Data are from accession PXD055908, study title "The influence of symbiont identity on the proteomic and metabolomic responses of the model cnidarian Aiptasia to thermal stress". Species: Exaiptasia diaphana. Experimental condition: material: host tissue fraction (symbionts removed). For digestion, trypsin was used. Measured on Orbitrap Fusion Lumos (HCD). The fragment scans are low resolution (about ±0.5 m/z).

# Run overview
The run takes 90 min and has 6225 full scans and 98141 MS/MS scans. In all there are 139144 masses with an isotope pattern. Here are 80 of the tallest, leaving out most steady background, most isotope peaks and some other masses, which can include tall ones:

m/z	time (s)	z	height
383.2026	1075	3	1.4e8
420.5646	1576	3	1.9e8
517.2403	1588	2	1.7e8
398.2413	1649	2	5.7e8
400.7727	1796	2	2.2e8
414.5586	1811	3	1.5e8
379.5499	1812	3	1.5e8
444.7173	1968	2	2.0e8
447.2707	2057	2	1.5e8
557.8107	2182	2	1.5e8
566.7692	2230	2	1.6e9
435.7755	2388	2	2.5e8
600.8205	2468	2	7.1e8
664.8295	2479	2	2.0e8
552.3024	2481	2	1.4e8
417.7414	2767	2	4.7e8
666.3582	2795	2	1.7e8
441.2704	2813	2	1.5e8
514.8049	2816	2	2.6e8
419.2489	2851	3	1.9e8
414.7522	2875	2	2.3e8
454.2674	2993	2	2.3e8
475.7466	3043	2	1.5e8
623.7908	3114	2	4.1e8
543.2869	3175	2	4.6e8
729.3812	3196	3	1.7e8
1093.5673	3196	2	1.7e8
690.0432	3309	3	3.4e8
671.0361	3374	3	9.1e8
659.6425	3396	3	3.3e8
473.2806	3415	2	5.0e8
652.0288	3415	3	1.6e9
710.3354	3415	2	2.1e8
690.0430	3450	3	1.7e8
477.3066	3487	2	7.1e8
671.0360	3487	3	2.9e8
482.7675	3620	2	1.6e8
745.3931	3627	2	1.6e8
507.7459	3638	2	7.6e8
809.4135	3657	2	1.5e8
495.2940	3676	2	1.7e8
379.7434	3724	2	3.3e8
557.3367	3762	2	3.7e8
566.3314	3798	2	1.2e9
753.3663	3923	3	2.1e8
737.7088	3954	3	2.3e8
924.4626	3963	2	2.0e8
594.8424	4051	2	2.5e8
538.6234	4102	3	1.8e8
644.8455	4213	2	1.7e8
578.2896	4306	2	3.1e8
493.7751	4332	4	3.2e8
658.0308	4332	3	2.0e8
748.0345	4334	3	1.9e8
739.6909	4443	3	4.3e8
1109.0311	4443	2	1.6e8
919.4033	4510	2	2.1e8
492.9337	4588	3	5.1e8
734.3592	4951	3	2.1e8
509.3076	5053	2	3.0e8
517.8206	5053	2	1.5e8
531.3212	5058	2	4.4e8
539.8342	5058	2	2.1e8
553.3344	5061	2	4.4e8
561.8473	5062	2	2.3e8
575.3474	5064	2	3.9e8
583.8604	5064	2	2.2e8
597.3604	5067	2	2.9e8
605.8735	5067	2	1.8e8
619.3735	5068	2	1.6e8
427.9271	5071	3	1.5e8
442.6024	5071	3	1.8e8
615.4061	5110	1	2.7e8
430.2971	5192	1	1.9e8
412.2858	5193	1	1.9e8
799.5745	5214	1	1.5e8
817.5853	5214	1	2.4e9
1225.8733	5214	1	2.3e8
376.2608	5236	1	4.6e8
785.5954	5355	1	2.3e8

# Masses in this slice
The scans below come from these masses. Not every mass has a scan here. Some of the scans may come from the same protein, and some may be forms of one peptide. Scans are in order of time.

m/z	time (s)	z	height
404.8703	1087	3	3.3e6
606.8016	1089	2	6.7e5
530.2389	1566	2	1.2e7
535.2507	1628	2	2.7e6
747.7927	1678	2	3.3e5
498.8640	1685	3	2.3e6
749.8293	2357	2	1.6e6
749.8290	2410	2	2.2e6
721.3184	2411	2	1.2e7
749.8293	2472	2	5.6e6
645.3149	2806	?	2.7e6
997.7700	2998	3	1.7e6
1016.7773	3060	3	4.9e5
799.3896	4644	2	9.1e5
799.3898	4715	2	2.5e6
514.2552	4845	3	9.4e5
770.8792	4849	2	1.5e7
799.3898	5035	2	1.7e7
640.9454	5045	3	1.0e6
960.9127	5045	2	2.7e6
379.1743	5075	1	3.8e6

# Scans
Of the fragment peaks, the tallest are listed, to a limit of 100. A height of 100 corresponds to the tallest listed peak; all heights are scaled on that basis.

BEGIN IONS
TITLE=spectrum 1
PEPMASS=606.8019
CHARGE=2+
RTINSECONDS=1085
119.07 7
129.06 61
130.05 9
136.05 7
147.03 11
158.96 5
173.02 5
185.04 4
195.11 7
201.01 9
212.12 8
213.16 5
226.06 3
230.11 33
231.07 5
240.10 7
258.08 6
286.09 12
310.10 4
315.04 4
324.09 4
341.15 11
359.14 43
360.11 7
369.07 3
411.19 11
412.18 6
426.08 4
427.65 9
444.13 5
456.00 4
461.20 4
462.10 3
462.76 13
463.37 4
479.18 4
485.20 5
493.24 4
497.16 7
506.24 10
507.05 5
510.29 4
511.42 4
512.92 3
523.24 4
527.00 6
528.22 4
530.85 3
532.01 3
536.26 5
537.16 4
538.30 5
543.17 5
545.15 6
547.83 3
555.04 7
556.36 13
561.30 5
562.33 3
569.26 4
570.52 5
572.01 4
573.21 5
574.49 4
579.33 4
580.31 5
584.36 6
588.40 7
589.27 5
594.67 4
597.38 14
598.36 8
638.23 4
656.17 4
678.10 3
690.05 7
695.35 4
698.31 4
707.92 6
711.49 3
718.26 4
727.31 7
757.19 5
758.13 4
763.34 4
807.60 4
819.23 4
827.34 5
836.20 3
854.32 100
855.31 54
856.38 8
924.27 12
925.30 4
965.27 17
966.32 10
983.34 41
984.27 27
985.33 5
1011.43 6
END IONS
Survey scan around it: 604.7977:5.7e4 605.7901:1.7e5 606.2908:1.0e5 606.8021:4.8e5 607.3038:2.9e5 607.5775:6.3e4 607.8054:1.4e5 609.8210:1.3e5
Proposed peptide: TKEPC(+57.02)SVTYK 0.99
Marked peaks: y1-H2O 129.06 | immonium Y 136.05 | y1 147.03 | b2-H2O 212.12 | b2 230.11 | y2 310.10 | b3-H2O 341.15 | b3 359.14 | b3 13C 360.11 | y3 411.19 | y7^2+ 427.65 | y4-NH3 493.24 | y4 510.29 | y9^2+ 556.36 | y5-H2O 579.33 | y5 597.38 | y7 854.32 | y7 13C 855.31 | y8 983.34 | y8 13C 984.27

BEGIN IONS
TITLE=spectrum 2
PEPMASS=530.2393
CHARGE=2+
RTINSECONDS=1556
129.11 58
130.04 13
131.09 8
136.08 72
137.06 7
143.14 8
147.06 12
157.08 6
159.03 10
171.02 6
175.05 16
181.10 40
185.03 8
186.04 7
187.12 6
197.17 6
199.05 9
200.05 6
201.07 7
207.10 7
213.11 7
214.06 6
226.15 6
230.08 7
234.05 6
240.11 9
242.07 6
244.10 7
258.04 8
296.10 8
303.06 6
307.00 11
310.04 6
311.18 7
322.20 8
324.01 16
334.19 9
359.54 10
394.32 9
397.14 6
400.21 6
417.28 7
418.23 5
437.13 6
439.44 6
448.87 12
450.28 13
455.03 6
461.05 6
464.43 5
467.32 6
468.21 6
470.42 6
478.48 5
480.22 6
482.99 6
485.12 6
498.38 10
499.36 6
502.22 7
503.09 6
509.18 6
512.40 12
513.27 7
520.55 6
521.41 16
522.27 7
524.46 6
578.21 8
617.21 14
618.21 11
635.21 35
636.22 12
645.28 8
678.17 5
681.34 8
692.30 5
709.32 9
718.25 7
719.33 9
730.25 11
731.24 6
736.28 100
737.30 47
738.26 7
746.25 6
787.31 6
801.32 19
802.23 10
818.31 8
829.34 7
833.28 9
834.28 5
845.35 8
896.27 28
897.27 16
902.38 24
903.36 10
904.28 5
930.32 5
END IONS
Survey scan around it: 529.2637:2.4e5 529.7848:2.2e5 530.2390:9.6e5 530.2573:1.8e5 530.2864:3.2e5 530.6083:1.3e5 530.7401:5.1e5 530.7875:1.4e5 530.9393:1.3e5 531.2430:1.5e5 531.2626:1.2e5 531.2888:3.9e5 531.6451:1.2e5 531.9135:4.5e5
Proposed peptide: YC(+57.02)TGQQFR 0.99
Marked peaks: y1-H2O 157.08 | y1 175.05 | a2 296.10 | y2 322.20 | b2 324.01 | a3 397.14 | y7^2+ 448.87 | y3 450.28 | precursor-H2O^2+ 521.41 | y4 578.21 | y5 635.21 | y5 13C 636.22 | y6-H2O 718.25 | y6 736.28 | y6 13C 737.30 | b6 738.26 | y7 896.27 | y7 13C 897.27

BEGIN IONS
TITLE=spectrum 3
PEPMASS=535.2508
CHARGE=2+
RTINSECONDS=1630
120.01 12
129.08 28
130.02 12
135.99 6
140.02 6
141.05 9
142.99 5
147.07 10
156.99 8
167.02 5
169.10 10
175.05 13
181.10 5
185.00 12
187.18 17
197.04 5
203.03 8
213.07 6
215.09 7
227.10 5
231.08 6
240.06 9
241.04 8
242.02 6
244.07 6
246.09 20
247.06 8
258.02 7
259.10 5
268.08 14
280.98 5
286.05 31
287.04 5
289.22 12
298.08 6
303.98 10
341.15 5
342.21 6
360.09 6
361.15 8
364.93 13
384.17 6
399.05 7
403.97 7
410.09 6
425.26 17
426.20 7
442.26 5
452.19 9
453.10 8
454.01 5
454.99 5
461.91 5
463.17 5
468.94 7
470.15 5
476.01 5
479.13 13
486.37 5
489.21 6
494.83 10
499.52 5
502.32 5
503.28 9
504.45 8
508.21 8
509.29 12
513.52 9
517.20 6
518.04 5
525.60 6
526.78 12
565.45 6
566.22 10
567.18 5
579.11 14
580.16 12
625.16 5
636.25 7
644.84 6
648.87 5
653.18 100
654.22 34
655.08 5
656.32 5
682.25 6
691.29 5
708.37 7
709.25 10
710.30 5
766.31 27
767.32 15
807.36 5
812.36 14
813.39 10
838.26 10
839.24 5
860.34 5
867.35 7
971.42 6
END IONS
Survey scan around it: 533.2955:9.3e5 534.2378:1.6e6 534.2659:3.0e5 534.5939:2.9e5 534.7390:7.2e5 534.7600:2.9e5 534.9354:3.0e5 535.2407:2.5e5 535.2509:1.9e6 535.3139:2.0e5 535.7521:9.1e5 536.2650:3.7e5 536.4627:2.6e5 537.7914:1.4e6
Proposed peptide: DSTISNYGGR 0.99
Marked peaks: immonium Y 135.99 | y1 or a2 175.05 | b2-H2O 185.00 | b2 203.03 | y2-NH3 215.09 | b3-H2O 286.05 | y3 289.22 | b3 303.98 | b4-H2O 399.05 | y4 452.19 | y5 566.22 | y6-NH3 636.25 | y6 653.18 | y6 13C 654.22 | y7 766.31 | y7 13C 767.32 | b8 838.26 | b8 13C 839.24

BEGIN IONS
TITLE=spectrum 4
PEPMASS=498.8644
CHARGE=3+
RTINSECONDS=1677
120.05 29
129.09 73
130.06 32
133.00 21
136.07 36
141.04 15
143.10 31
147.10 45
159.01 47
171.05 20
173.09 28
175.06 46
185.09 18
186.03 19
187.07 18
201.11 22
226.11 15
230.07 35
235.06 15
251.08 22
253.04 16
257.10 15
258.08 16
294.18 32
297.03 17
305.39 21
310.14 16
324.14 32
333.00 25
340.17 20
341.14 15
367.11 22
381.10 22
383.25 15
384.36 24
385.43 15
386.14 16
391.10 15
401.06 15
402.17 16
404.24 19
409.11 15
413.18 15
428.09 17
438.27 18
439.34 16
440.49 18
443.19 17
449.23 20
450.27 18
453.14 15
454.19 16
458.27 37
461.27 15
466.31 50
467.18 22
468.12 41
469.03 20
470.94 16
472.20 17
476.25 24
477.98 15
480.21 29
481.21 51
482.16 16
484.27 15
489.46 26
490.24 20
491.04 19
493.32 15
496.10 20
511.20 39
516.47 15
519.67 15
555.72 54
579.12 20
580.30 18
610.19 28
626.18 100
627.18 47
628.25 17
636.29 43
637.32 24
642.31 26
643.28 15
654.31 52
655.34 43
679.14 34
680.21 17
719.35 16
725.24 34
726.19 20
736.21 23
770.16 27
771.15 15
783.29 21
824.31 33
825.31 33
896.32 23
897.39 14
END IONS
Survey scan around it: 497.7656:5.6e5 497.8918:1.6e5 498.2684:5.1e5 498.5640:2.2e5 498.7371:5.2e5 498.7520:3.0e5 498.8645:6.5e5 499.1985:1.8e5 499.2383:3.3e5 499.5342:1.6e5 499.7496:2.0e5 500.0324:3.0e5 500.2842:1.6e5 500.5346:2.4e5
Proposed peptide: DHAGDNC(+57.02)VDGC(+57.02)FK 0.99
Marked peaks: immonium F 120.05 | y1-H2O 129.09 | y1 147.10 | b2-H2O 235.06 | b2 253.04 | y2 294.18 | b3 324.14 | b4 381.10 | y7^2+ 443.19 | y3 454.19 | b5 496.10 | y4 511.20 | b6 610.19 | y5 626.18 | y5 13C 627.18 | y6 725.24 | y6 13C 726.19 | b7 770.16 | b7 13C 771.15

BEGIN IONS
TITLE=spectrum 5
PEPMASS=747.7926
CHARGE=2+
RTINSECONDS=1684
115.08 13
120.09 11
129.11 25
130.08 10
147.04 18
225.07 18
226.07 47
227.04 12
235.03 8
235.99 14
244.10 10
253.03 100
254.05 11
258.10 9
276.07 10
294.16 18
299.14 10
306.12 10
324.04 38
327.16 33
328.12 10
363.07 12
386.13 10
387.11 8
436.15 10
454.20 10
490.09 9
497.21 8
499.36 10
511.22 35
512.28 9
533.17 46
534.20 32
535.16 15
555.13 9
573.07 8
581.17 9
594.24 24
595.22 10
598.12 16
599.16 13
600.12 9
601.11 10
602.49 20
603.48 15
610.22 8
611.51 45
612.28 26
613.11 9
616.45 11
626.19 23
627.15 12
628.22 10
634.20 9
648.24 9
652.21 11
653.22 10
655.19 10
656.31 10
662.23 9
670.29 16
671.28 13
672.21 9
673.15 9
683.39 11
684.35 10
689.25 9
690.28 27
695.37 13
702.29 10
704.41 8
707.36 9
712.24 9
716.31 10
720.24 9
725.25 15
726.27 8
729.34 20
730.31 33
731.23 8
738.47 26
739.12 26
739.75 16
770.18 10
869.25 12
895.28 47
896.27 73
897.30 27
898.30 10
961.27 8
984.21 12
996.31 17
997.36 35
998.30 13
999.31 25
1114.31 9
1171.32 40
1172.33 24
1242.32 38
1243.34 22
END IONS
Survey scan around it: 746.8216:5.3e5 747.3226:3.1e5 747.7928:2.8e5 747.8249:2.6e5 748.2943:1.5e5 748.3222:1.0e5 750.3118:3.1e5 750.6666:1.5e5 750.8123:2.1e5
Same neutral mass as scan 4, in a different charge state and at about the same time. Shared peaks include scan 4's b6, b7, y1, y2, y3, y4, y5 and y6.
Proposed peptide: DHAGDNC(+57.02)VDGC(+57.02)FK 0.99
Marked peaks: immonium F 120.09 | y1 147.04 | a2 225.07 | b2-H2O 235.03 | b2 253.03 | y2-H2O 276.07 | y2 294.16 | b3-H2O 306.12 | b3 324.04 | b4-H2O 363.07 | y3-H2O 436.15 | y3 454.20 | y4 511.22 | y4 13C 512.28 | b6 610.22 | y5 626.19 | y5 13C 627.15 | y12^2+ 690.28 | y6 725.25 | y6 13C 726.27 | b7 770.18 | b8 869.25 | b9 984.21 | y8 999.31 | y9 1114.31 | y10 1171.32 | y10 13C 1172.33 | y11 1242.32 | y11 13C 1243.34

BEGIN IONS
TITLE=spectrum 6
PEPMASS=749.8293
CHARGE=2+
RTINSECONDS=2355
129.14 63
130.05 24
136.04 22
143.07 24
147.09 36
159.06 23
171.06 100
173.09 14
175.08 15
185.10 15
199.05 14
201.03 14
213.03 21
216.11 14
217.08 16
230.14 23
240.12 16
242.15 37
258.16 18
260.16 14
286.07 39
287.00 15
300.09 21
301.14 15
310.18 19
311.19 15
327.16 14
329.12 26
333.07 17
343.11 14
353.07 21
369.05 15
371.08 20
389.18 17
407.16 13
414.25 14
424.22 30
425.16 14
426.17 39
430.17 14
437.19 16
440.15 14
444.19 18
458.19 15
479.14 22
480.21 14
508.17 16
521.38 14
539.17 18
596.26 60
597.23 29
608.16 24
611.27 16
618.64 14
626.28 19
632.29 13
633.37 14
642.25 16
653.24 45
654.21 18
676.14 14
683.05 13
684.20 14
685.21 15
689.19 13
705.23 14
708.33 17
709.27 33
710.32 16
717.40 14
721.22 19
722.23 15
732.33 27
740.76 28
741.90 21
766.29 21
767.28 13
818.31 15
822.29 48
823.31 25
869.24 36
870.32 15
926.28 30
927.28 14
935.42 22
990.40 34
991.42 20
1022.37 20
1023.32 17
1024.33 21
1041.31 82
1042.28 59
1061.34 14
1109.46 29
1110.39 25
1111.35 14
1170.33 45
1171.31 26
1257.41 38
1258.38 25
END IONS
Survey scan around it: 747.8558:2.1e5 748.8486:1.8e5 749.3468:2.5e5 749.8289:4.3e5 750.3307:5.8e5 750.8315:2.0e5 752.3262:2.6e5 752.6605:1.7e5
Proposed peptide: LGASED(+57.02)C(+57.02)LGDNYK 0.40; LGASEDC(+57.02)LGD(+57.02)NYK 0.30
Localization is not certain.
Marked peaks under the best match: y1-H2O 129.14 | immonium Y 136.04 | a2 143.07 | y1 147.09 | b2 171.06 | b3 242.15 | y2 310.18 | b4 329.12 | y3-NH3 407.16 | y3 424.22 | a5 430.17 | b5-H2O 440.15 | b5 458.19 | y4 539.17 | y5 596.26 | y5 13C 597.23 | y6 709.27 | y6 13C 710.32 | precursor-H2O^2+ 740.76 | y7 869.24 | y7 13C 870.32 | y8-NH3 1024.33 | y8 1041.31 | y8 13C 1042.28 | y9 1170.33 | y9 13C 1171.31 | y10 1257.41 | y10 13C 1258.38

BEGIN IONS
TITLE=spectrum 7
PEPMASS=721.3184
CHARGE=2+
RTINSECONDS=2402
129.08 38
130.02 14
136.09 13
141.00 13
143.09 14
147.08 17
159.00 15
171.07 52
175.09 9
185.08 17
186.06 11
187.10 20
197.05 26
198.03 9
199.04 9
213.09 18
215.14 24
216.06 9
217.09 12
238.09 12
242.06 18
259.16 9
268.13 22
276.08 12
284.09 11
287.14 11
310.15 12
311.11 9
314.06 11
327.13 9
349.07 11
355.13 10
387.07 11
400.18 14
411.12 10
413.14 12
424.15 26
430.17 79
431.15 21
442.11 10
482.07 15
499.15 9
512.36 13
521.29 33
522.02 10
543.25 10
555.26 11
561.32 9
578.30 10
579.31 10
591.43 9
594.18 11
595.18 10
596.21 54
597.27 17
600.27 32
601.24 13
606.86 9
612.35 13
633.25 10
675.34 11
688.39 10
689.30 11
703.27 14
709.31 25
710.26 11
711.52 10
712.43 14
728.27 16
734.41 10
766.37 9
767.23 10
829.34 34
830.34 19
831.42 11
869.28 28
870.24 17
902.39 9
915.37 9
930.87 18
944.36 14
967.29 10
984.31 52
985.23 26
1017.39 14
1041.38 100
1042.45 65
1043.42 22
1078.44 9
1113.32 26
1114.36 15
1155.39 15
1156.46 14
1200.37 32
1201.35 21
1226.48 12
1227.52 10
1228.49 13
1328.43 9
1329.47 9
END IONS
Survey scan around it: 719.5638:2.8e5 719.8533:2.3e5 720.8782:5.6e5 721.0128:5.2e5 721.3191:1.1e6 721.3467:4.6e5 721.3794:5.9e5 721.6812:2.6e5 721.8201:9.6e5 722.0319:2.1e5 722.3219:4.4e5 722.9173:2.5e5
Proposed peptide: LGASEDC(+57.02)LGDNYK 0.99
Marked peaks: y1-H2O 129.08 | immonium Y 136.09 | a2 143.09 | y1 147.08 | b2 171.07 | b3 242.06 | y2 310.15 | y6^2+ 355.13 | y3 424.15 | a5 430.17 | b6-H2O 555.26 | y5 596.21 | y5 13C 597.27 | y6 709.31 | y6 13C 710.26 | precursor-H2O^2+ 712.43 | y7 869.28 | y7 13C 870.24 | y8-NH3 967.29 | y8 984.31 | y8 13C 985.23 | y9 1113.32 | y10 1200.37 | y10 13C 1201.35 | y12 1328.43 | y12 13C 1329.47

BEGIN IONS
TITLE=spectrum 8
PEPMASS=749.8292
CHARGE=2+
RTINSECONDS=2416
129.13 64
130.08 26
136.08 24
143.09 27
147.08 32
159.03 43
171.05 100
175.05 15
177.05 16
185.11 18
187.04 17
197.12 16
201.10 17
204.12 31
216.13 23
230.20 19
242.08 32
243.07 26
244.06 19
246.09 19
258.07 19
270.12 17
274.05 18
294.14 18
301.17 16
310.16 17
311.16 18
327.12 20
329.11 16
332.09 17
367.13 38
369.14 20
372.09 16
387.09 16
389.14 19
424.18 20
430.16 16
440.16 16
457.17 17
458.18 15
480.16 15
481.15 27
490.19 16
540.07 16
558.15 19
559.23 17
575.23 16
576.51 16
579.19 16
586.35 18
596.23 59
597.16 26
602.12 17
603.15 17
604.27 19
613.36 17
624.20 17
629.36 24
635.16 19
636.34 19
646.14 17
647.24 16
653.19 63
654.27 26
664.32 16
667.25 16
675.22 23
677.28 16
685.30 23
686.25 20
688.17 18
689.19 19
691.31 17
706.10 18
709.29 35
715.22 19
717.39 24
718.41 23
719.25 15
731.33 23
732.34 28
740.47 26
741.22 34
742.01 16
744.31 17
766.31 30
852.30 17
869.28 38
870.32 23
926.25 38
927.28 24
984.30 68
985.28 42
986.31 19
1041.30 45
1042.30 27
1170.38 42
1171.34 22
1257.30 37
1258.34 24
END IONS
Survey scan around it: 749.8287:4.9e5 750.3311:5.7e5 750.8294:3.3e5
Against scan 7, this peptide measures about 57.02 Da heavier. The peaks in common include scan 7's b2, b3, y1, y2 and y3. Moved by the same mass: that scan's y5 to 653.19, y6 to 766.31, y7 to 926.25, y8 to 1041.30, y9 to 1170.38.
Proposed peptide: LGASEDC(+57.02)LGD(+57.02)NYK 0.60; LGASED(+57.02)C(+57.02)LGDNYK 0.10
Localization is not certain.
Marked peaks under the best match: y1-H2O 129.13 | immonium Y 136.08 | a2 143.09 | y1 147.08 | b2 171.05 | b3 242.08 | a4 301.17 | y2 310.16 | b4-H2O 311.16 | b4 329.11 | y3 424.18 | a5 430.16 | b5-H2O 440.16 | b5 458.18 | y4-NH3 579.19 | y4 596.23 | y4 13C 597.16 | y10^2+ 629.36 | y5-H2O 635.16 | y5 653.19 | y5 13C 654.27 | b7-H2O 715.22 | precursor-H2O^2+ 741.22 | y6 766.31 | y7 926.25 | y7 13C 927.28 | y8 1041.30 | y8 13C 1042.30 | y9 1170.38 | y9 13C 1171.34 | y10 1257.30 | y10 13C 1258.34

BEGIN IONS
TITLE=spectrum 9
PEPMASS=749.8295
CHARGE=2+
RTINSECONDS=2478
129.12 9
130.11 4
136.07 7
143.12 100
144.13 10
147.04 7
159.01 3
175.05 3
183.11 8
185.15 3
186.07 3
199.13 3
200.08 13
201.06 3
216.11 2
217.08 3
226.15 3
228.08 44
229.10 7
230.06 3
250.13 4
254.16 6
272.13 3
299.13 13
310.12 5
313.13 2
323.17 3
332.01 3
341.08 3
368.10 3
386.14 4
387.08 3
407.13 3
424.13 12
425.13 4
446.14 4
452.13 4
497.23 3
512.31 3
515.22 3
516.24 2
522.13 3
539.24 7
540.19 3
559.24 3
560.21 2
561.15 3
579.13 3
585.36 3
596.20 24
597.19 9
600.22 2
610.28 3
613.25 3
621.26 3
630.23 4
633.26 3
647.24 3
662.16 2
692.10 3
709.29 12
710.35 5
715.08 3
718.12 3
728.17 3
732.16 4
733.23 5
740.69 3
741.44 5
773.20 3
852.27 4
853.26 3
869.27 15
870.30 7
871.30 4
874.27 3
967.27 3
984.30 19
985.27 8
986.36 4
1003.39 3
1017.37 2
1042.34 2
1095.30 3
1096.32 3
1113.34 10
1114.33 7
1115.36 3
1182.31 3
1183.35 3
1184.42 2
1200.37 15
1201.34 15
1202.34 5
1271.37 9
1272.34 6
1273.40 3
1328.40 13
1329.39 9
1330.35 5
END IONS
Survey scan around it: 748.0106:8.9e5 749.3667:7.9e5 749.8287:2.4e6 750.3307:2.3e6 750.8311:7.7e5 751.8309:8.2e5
Compared with scan 7, the neutral mass is about 57.02 Da heavier. Shared peaks include that scan's y3, y5, y6, y7, y8, y9, y10 and y12. Shifted by that mass: that scan's b2 to 228.08, b3 to 299.13.
Proposed peptide: (+57.02)-LGASEDC(+57.02)LGDNYK 0.85
Marked peaks: y1-H2O 129.12 | immonium Y 136.07 | a1 143.12 | y1 147.04 | a2 200.08 | b2 228.08 | b3 299.13 | y2 310.12 | b4-H2O 368.10 | b4 386.14 | y3-NH3 407.13 | y3 424.13 | y3 13C 425.13 | b5-H2O 497.23 | b5 515.22 | y4-NH3 522.13 | y4 539.24 | y4 13C 540.19 | y5-NH3 579.13 | y5 596.20 | y5 13C 597.19 | b6 630.23 | y6 709.29 | y6 13C 710.35 | y7-NH3 852.27 | y7-NH3 13C 853.26 | y7 869.27 | y7 13C 870.30 | y8-NH3 967.27 | y8 984.30 | y8 13C 985.27 | y9-H2O 1095.30 | y9 1113.34 | y9 13C 1114.33 | y10-H2O 1182.31 | y10-NH3 1183.35 | y10-NH3 13C 1184.42 | y10 1200.37 | y10 13C 1201.34 | y11 1271.37 | y11 13C 1272.34 | y12 1328.40 | y12 13C 1329.39

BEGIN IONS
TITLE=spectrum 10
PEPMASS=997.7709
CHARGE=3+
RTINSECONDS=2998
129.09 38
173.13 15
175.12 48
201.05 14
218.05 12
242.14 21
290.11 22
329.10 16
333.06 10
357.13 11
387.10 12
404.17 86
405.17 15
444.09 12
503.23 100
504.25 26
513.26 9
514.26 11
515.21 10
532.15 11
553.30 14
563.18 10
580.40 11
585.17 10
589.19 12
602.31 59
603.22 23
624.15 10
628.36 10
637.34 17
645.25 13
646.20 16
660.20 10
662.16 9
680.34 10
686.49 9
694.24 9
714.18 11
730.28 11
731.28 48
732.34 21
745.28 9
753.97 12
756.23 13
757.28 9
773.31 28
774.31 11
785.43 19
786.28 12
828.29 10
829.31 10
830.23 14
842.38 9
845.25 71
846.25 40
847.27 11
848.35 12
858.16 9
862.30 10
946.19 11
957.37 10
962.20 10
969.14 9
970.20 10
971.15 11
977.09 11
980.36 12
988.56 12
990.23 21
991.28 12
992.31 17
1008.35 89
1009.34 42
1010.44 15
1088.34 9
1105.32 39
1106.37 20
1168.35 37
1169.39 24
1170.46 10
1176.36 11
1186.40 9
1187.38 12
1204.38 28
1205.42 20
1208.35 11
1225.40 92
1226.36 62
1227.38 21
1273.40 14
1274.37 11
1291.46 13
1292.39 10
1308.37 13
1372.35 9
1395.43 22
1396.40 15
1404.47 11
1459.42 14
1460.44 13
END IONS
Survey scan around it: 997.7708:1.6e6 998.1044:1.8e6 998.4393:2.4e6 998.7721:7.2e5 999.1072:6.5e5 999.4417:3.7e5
Proposed peptide: IKDSSNQGC(+57.02)DVSLQSM(+15.99)GC(+57.02)YNEVVNDR 0.99
Marked peaks: y1 175.12 | b2 242.14 | y2 290.11 | a3 329.10 | b3 357.13 | b7^2+ or y3-NH3 387.10 | y3 404.17 | y3 13C 405.17 | b4 444.09 | y4 503.23 | y4 13C 504.25 | b5-H2O 513.26 | b5-NH3 514.26 | b10^2+ 553.30 | y5-NH3 or y9^2+ 585.17 | y5 602.31 | y5 13C 603.22 | b6 645.25 | b12^2+ 646.20 | y6 731.28 | y6 13C 732.34 | b7-NH3 756.23 | b7 773.31 | b7 13C 774.31 | y7-NH3 828.29 | b8 830.23 | y7 845.25 | y7 13C 846.25 | b9 990.23 | b9 13C 991.28 | y8 1008.35 | y8 13C 1009.34 | b10-NH3 1088.34 | b10 1105.32 | b10 13C 1106.37 | y9 1168.35 | y9 13C 1169.39 | b11-H2O or b21-H2O^2+ 1186.40 | b11 1204.38 | b11 13C 1205.42 | y10 1225.40 | y10 13C 1226.36 | b12-H2O 1273.40 | b12-H2O 13C 1274.37 | b12 1291.46 | b12 13C 1292.39 | y11 1372.35 | b13 1404.47 | y12 1459.42 | y12 13C 1460.44

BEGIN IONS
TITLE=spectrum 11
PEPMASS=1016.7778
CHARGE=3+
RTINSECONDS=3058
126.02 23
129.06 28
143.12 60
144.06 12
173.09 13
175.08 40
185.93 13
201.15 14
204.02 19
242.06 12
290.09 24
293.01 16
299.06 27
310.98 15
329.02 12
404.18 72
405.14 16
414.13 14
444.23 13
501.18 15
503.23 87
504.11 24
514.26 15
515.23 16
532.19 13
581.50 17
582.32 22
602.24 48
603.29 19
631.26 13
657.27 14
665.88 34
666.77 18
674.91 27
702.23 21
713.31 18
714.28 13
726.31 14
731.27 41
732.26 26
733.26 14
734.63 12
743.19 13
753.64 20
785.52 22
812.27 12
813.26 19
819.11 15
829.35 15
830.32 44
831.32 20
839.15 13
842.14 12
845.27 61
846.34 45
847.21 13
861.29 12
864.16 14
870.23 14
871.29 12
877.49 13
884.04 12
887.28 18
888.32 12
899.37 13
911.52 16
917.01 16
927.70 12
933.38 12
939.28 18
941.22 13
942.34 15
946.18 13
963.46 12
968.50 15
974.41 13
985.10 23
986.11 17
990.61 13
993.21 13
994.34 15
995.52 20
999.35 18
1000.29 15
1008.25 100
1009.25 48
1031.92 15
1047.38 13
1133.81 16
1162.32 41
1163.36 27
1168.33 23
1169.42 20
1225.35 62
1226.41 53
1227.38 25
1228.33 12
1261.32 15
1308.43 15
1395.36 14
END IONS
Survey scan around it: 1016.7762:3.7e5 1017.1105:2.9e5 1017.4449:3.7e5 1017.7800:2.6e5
Compared with scan 10, this peptide measures about 57.02 Da heavier. Shared peaks include scan 10's y3, y4, y5, y6, y7, y8, y9 and y10. Moved by the same mass: scan 10's b2 to 299.06, b3 to 414.13, b4 to 501.18, b6 to 702.23, b7 to 830.32.
Proposed peptide: (+57.02)-IKDSSNQGC(+57.02)DVSLQSM(+15.99)GC(+57.02)YNEVVNDR 0.55; IKD(+57.02)SSNQGC(+57.02)DVSLQSM(+15.99)GC(+57.02)YNEVVNDR 0.15
Localization is not certain.
Marked peaks under the best match: a1 143.12 | y1 175.08 | y2 290.09 | b2 299.06 | y3 404.18 | y3 13C 405.14 | b3 414.13 | b8^2+ 444.23 | b4 501.18 | y4 503.23 | y4 13C 504.11 | y5 602.24 | y5 13C 603.29 | b11^2+ 631.26 | b12^2+ 674.91 | b6 702.23 | y6-H2O 713.31 | y6 731.27 | b7-H2O 812.27 | b7-NH3 813.26 | b7 830.32 | b7 13C 831.32 | b15^2+ 839.15 | y7 845.27 | b8 887.28 | b8 13C 888.32 | b17^2+ 941.22 | y8 1008.25 | y8 13C 1009.25 | b9 1047.38 | b10 1162.32 | b10 13C 1163.36 | y9 1168.33 | y9 13C 1169.42 | y10 1225.35 | y10 13C 1226.41 | b11 1261.32

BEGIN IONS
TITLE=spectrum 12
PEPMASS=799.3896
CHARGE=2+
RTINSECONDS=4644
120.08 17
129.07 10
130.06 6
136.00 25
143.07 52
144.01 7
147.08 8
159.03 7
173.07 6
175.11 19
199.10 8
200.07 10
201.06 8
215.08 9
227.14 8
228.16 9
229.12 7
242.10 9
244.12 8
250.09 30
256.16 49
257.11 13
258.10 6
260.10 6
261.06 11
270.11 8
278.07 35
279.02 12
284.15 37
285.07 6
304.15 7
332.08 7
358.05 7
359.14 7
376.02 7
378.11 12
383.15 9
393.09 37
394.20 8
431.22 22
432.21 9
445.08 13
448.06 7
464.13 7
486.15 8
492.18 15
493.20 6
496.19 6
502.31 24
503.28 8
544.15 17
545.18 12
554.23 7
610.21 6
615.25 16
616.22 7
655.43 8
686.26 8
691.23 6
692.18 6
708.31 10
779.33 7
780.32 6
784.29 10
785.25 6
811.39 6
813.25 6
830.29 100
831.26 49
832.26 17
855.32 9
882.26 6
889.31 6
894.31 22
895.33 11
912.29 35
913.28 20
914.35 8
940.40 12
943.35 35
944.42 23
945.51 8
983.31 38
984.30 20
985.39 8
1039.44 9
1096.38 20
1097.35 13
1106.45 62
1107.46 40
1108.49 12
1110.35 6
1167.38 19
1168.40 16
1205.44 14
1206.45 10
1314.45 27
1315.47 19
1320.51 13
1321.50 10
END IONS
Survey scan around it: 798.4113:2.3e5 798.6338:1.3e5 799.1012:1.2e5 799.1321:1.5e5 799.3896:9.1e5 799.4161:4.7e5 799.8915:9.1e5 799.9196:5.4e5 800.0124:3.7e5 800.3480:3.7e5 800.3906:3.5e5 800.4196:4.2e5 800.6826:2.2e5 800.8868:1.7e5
Proposed peptide: NYDVYLPD(+57.02)LIC(+57.02)R 0.70
Marked peaks: immonium Y 136.00 | y1 175.11 | a2 250.09 | b2-H2O 260.10 | b2-NH3 261.06 | b2 278.07 | b3-NH3 376.02 | b3 393.09 | b3 13C 394.20 | y3-NH3 431.22 | y3-NH3 13C 432.21 | y3 448.06 | a4 464.13 | b4 492.18 | b4 13C 493.20 | y4-NH3 544.15 | y6-NH3 813.25 | y6 830.29 | y6 13C 831.26 | y7 943.35 | y7 13C 944.42 | y8 1106.45 | y8 13C 1107.46 | y9 1205.44 | y9 13C 1206.45 | y10 1320.51 | y10 13C 1321.50

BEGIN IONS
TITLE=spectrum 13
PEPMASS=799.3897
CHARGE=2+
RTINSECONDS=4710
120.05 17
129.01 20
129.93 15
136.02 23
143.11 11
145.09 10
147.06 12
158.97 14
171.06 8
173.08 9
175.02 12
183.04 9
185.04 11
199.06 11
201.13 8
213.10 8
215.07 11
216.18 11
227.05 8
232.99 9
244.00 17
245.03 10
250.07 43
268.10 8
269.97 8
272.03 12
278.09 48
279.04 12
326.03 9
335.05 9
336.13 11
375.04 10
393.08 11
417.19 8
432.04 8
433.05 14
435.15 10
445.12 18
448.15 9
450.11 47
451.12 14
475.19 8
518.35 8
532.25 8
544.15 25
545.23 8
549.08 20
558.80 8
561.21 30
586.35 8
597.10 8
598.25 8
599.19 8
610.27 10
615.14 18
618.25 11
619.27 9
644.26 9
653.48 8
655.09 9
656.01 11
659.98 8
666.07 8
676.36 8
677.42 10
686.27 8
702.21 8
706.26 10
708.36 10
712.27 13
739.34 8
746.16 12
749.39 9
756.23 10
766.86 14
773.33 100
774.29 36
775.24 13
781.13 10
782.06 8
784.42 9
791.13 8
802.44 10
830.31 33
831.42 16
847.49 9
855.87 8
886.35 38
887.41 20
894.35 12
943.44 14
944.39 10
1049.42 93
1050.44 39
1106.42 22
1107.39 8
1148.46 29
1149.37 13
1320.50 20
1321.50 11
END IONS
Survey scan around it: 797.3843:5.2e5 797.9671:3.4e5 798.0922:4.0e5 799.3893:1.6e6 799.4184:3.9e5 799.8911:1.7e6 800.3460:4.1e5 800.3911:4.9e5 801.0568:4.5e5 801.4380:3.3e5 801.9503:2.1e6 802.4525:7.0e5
Proposed peptide: NYD(+57.02)VYLPDLIC(+57.02)R 0.90
Marked peaks: immonium Y 136.02 | y1 175.02 | a2 250.07 | b2 278.09 | y2 335.05 | b3-H2O 432.04 | b3-NH3 433.05 | y3 448.15 | b3 450.11 | b3 13C 451.12 | b4-NH3 532.25 | y4-NH3 544.15 | y4-NH3 13C 545.23 | b4 549.08 | y4 561.21 | y5 676.36 | b5 712.27 | y6-NH3 756.23 | y6 773.33 | y6 13C 774.29 | y7 886.35 | y7 13C 887.41 | a7 894.35 | y8 1049.42 | y8 13C 1050.44 | y9 1148.46 | y9 13C 1149.37 | y10 1320.50 | y10 13C 1321.50

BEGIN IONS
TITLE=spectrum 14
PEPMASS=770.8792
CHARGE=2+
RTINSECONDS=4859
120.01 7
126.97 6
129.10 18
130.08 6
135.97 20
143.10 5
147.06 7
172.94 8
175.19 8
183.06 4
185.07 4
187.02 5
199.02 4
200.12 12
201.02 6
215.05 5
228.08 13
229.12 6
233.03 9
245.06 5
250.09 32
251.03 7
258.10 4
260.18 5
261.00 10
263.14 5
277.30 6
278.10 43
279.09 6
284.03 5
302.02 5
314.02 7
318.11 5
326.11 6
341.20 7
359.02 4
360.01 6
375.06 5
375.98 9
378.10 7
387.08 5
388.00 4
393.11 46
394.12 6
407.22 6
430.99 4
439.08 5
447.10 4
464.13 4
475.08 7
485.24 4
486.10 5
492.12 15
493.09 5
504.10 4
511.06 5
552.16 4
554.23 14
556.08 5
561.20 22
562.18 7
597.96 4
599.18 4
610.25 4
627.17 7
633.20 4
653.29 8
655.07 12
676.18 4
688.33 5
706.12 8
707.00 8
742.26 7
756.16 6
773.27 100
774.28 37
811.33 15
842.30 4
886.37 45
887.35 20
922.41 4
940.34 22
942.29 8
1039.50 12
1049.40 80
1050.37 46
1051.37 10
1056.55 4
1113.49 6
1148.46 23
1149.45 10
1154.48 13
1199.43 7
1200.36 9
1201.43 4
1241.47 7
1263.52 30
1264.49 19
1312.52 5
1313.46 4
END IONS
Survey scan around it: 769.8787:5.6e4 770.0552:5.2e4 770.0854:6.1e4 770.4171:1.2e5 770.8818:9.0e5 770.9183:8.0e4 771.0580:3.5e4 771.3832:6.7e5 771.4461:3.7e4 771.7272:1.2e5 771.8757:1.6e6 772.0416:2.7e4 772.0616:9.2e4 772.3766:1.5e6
Compared with scan 13, this peptide measures about 57.02 Da lighter. The peaks in common include scan 13's b2, y1, y4, y5, y6, y7, y8 and y9. Moved by the same mass: that scan's b3 to 393.11, b4 to 492.12, b5 to 655.07, y10 to 1263.52.
Proposed peptide: NYDVYLPDLIC(+57.02)R 0.99
Marked peaks: immonium Y 135.97 | y1 175.19 | a2 250.09 | b2-NH3 261.00 | b2 278.10 | y2-NH3 318.11 | b3-H2O 375.06 | b3-NH3 375.98 | y6^2+ 387.08 | b3 393.11 | b3 13C 394.12 | a4 464.13 | b4-NH3 475.08 | b4 492.12 | b4 13C 493.09 | y4 561.20 | y4 13C 562.18 | a5 627.17 | b5 655.07 | y5 676.18 | y6 773.27 | y6 13C 774.28 | y7 886.37 | y7 13C 887.35 | y8 1049.40 | y8 13C 1050.37 | y9 1148.46 | y9 13C 1149.45 | y10 1263.52 | y10 13C 1264.49

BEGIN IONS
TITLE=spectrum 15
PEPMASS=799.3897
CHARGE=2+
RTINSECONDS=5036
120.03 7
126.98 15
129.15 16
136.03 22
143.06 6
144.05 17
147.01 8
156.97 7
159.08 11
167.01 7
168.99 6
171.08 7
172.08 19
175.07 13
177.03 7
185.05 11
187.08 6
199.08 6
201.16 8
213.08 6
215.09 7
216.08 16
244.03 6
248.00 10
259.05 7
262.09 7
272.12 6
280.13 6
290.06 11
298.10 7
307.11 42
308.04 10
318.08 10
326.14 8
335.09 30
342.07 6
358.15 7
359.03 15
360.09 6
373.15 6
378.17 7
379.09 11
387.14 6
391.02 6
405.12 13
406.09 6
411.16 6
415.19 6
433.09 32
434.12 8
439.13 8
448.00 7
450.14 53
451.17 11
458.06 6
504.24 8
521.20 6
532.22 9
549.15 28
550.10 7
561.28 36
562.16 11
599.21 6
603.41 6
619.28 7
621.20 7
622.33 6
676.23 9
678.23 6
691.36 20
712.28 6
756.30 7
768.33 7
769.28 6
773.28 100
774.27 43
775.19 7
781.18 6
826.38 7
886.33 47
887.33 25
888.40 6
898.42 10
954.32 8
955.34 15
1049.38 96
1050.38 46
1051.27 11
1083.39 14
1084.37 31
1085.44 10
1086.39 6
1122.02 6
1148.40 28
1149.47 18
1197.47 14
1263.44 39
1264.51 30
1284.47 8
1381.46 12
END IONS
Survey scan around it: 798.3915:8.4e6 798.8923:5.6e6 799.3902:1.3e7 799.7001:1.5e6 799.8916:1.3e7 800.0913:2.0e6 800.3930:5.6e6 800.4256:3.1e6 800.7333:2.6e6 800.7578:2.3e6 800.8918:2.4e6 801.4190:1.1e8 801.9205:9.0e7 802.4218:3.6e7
The same precursor as scan 13, but 5 min later. A modification may sit on another residue here, which would move the fragments between the two sites. Recurring here: that scan's y1, y3, y4, y5, y6, y7, y8 and y9.
Proposed peptide: (+57.02)-NYDVYLPDLIC(+57.02)R 0.85
Marked peaks: immonium Y 136.03 | a1 144.05 | y1-H2O 156.97 | b1 172.08 | y1 175.07 | a2 307.11 | b2-NH3 or y2-NH3 318.08 | y2 or b2 335.09 | y6^2+ 387.14 | b3-NH3 433.09 | b3-NH3 13C 434.12 | y3 448.00 | b3 450.14 | b3 13C 451.17 | a4 521.20 | b4-NH3 532.22 | b4 549.15 | b4 13C 550.10 | y4 561.28 | y4 13C 562.16 | y5 676.23 | b5 712.28 | y6-NH3 756.30 | y6 773.28 | y6 13C 774.27 | y7 886.33 | y7 13C 887.33 | y8 1049.38 | y8 13C 1050.38 | y9 1148.40 | y9 13C 1149.47 | y10 or b10 1263.44

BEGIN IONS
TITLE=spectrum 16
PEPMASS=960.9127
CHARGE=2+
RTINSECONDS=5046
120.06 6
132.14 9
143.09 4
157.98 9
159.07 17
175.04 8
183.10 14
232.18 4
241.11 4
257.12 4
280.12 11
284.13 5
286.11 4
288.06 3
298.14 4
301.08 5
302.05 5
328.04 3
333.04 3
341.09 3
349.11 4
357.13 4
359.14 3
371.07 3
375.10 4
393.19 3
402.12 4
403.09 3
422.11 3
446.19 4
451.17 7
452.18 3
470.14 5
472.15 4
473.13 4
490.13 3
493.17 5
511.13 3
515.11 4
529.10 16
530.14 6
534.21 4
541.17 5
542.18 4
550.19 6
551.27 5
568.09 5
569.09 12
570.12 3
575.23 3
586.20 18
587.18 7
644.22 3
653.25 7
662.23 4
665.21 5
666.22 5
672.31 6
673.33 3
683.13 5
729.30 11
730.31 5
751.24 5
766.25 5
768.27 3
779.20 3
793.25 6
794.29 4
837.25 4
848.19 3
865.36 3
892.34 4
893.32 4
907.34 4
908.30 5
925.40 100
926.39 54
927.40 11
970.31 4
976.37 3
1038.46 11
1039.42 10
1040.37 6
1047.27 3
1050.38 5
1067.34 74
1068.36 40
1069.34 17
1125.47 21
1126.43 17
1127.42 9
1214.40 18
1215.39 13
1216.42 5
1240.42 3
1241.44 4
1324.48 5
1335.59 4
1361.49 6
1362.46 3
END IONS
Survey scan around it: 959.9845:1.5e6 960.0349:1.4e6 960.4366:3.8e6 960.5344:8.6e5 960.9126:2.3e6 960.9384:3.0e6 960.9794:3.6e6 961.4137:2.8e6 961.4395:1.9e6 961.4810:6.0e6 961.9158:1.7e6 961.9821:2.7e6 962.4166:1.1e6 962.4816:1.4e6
Proposed peptide: GDWNSFFPGFLC(+57.02)AC(+57.02)SR 0.99
Marked peaks: immonium F 120.06 | y1-NH3 157.98 | immonium W 159.07 | y1 175.04 | b3-H2O 341.09 | b3 359.14 | y3 422.11 | y4 493.17 | y5 653.25 | y6 766.25 | b7-NH3 837.25 | y8 970.31 | y9-NH3 1050.38 | y9 1067.34 | y9 13C 1068.36 | y10 1214.40 | y10 13C 1215.39 | y11 1361.49 | y11 13C 1362.46

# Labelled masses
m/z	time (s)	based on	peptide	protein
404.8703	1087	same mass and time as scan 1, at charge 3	TKEPC(+57.02)SVTYK	WSC domain-containing protein (A0A913XL14)
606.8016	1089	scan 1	TKEPC(+57.02)SVTYK	WSC domain-containing protein (A0A913XL14)
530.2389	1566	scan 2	YC(+57.02)TGQQFR	WSC domain-containing protein (A0A913XL14)
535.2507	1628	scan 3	DSTISNYGGR	WSC domain-containing protein (A0A913XL14)
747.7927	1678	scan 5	DHAGDNC(+57.02)VDGC(+57.02)FK	WSC domain-containing protein (A0A913XL14)
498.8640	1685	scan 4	DHAGDNC(+57.02)VDGC(+57.02)FK	WSC domain-containing protein (A0A913XL14)
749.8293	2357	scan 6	LGASED(+57.02)C(+57.02)LGDNYK (only a guess)	WSC domain-containing protein (A0A913XL14), if the peptide is right
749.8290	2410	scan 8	LGASEDC(+57.02)LGD(+57.02)NYK (uncertain)	WSC domain-containing protein (A0A913XL14), if the peptide is right
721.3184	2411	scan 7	LGASEDC(+57.02)LGDNYK	WSC domain-containing protein (A0A913XL14)
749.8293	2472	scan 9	(+57.02)-LGASEDC(+57.02)LGDNYK	WSC domain-containing protein (A0A913XL14)
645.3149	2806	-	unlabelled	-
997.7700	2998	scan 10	IKDSSNQGC(+57.02)DVSLQSM(+15.99)GC(+57.02)YNEVVNDR	WSC domain-containing protein (A0A913XL14)
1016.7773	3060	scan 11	(+57.02)-IKDSSNQGC(+57.02)DVSLQSM(+15.99)GC(+57.02)YNEVVNDR (uncertain)	WSC domain-containing protein (A0A913XL14), if the peptide is right
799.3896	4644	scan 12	NYDVYLPD(+57.02)LIC(+57.02)R (uncertain)	WSC domain-containing protein (A0A913XL14), if the peptide is right
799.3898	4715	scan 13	NYD(+57.02)VYLPDLIC(+57.02)R	WSC domain-containing protein (A0A913XL14)
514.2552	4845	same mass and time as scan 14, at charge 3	NYDVYLPDLIC(+57.02)R	WSC domain-containing protein (A0A913XL14)
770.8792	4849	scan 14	NYDVYLPDLIC(+57.02)R	WSC domain-containing protein (A0A913XL14)
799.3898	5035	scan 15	(+57.02)-NYDVYLPDLIC(+57.02)R	WSC domain-containing protein (A0A913XL14)
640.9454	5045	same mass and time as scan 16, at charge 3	GDWNSFFPGFLC(+57.02)AC(+57.02)SR	WSC domain-containing protein (A0A913XL14)
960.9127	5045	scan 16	GDWNSFFPGFLC(+57.02)AC(+57.02)SR	WSC domain-containing protein (A0A913XL14)
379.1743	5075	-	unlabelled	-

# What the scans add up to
- Scans 1, 2, 3, 4, 5, 7, 9, 10, 13, 14, 15 and 16: 8 peptides of WSC domain-containing protein (A0A913XL14). These scans cover residues 25-34, 57-66, 117-129, 200-211, 245-257, 264-271, 277-302 and 326-341 of its 442 residues. Scans 6, 8, 11 and 12 may belong here too.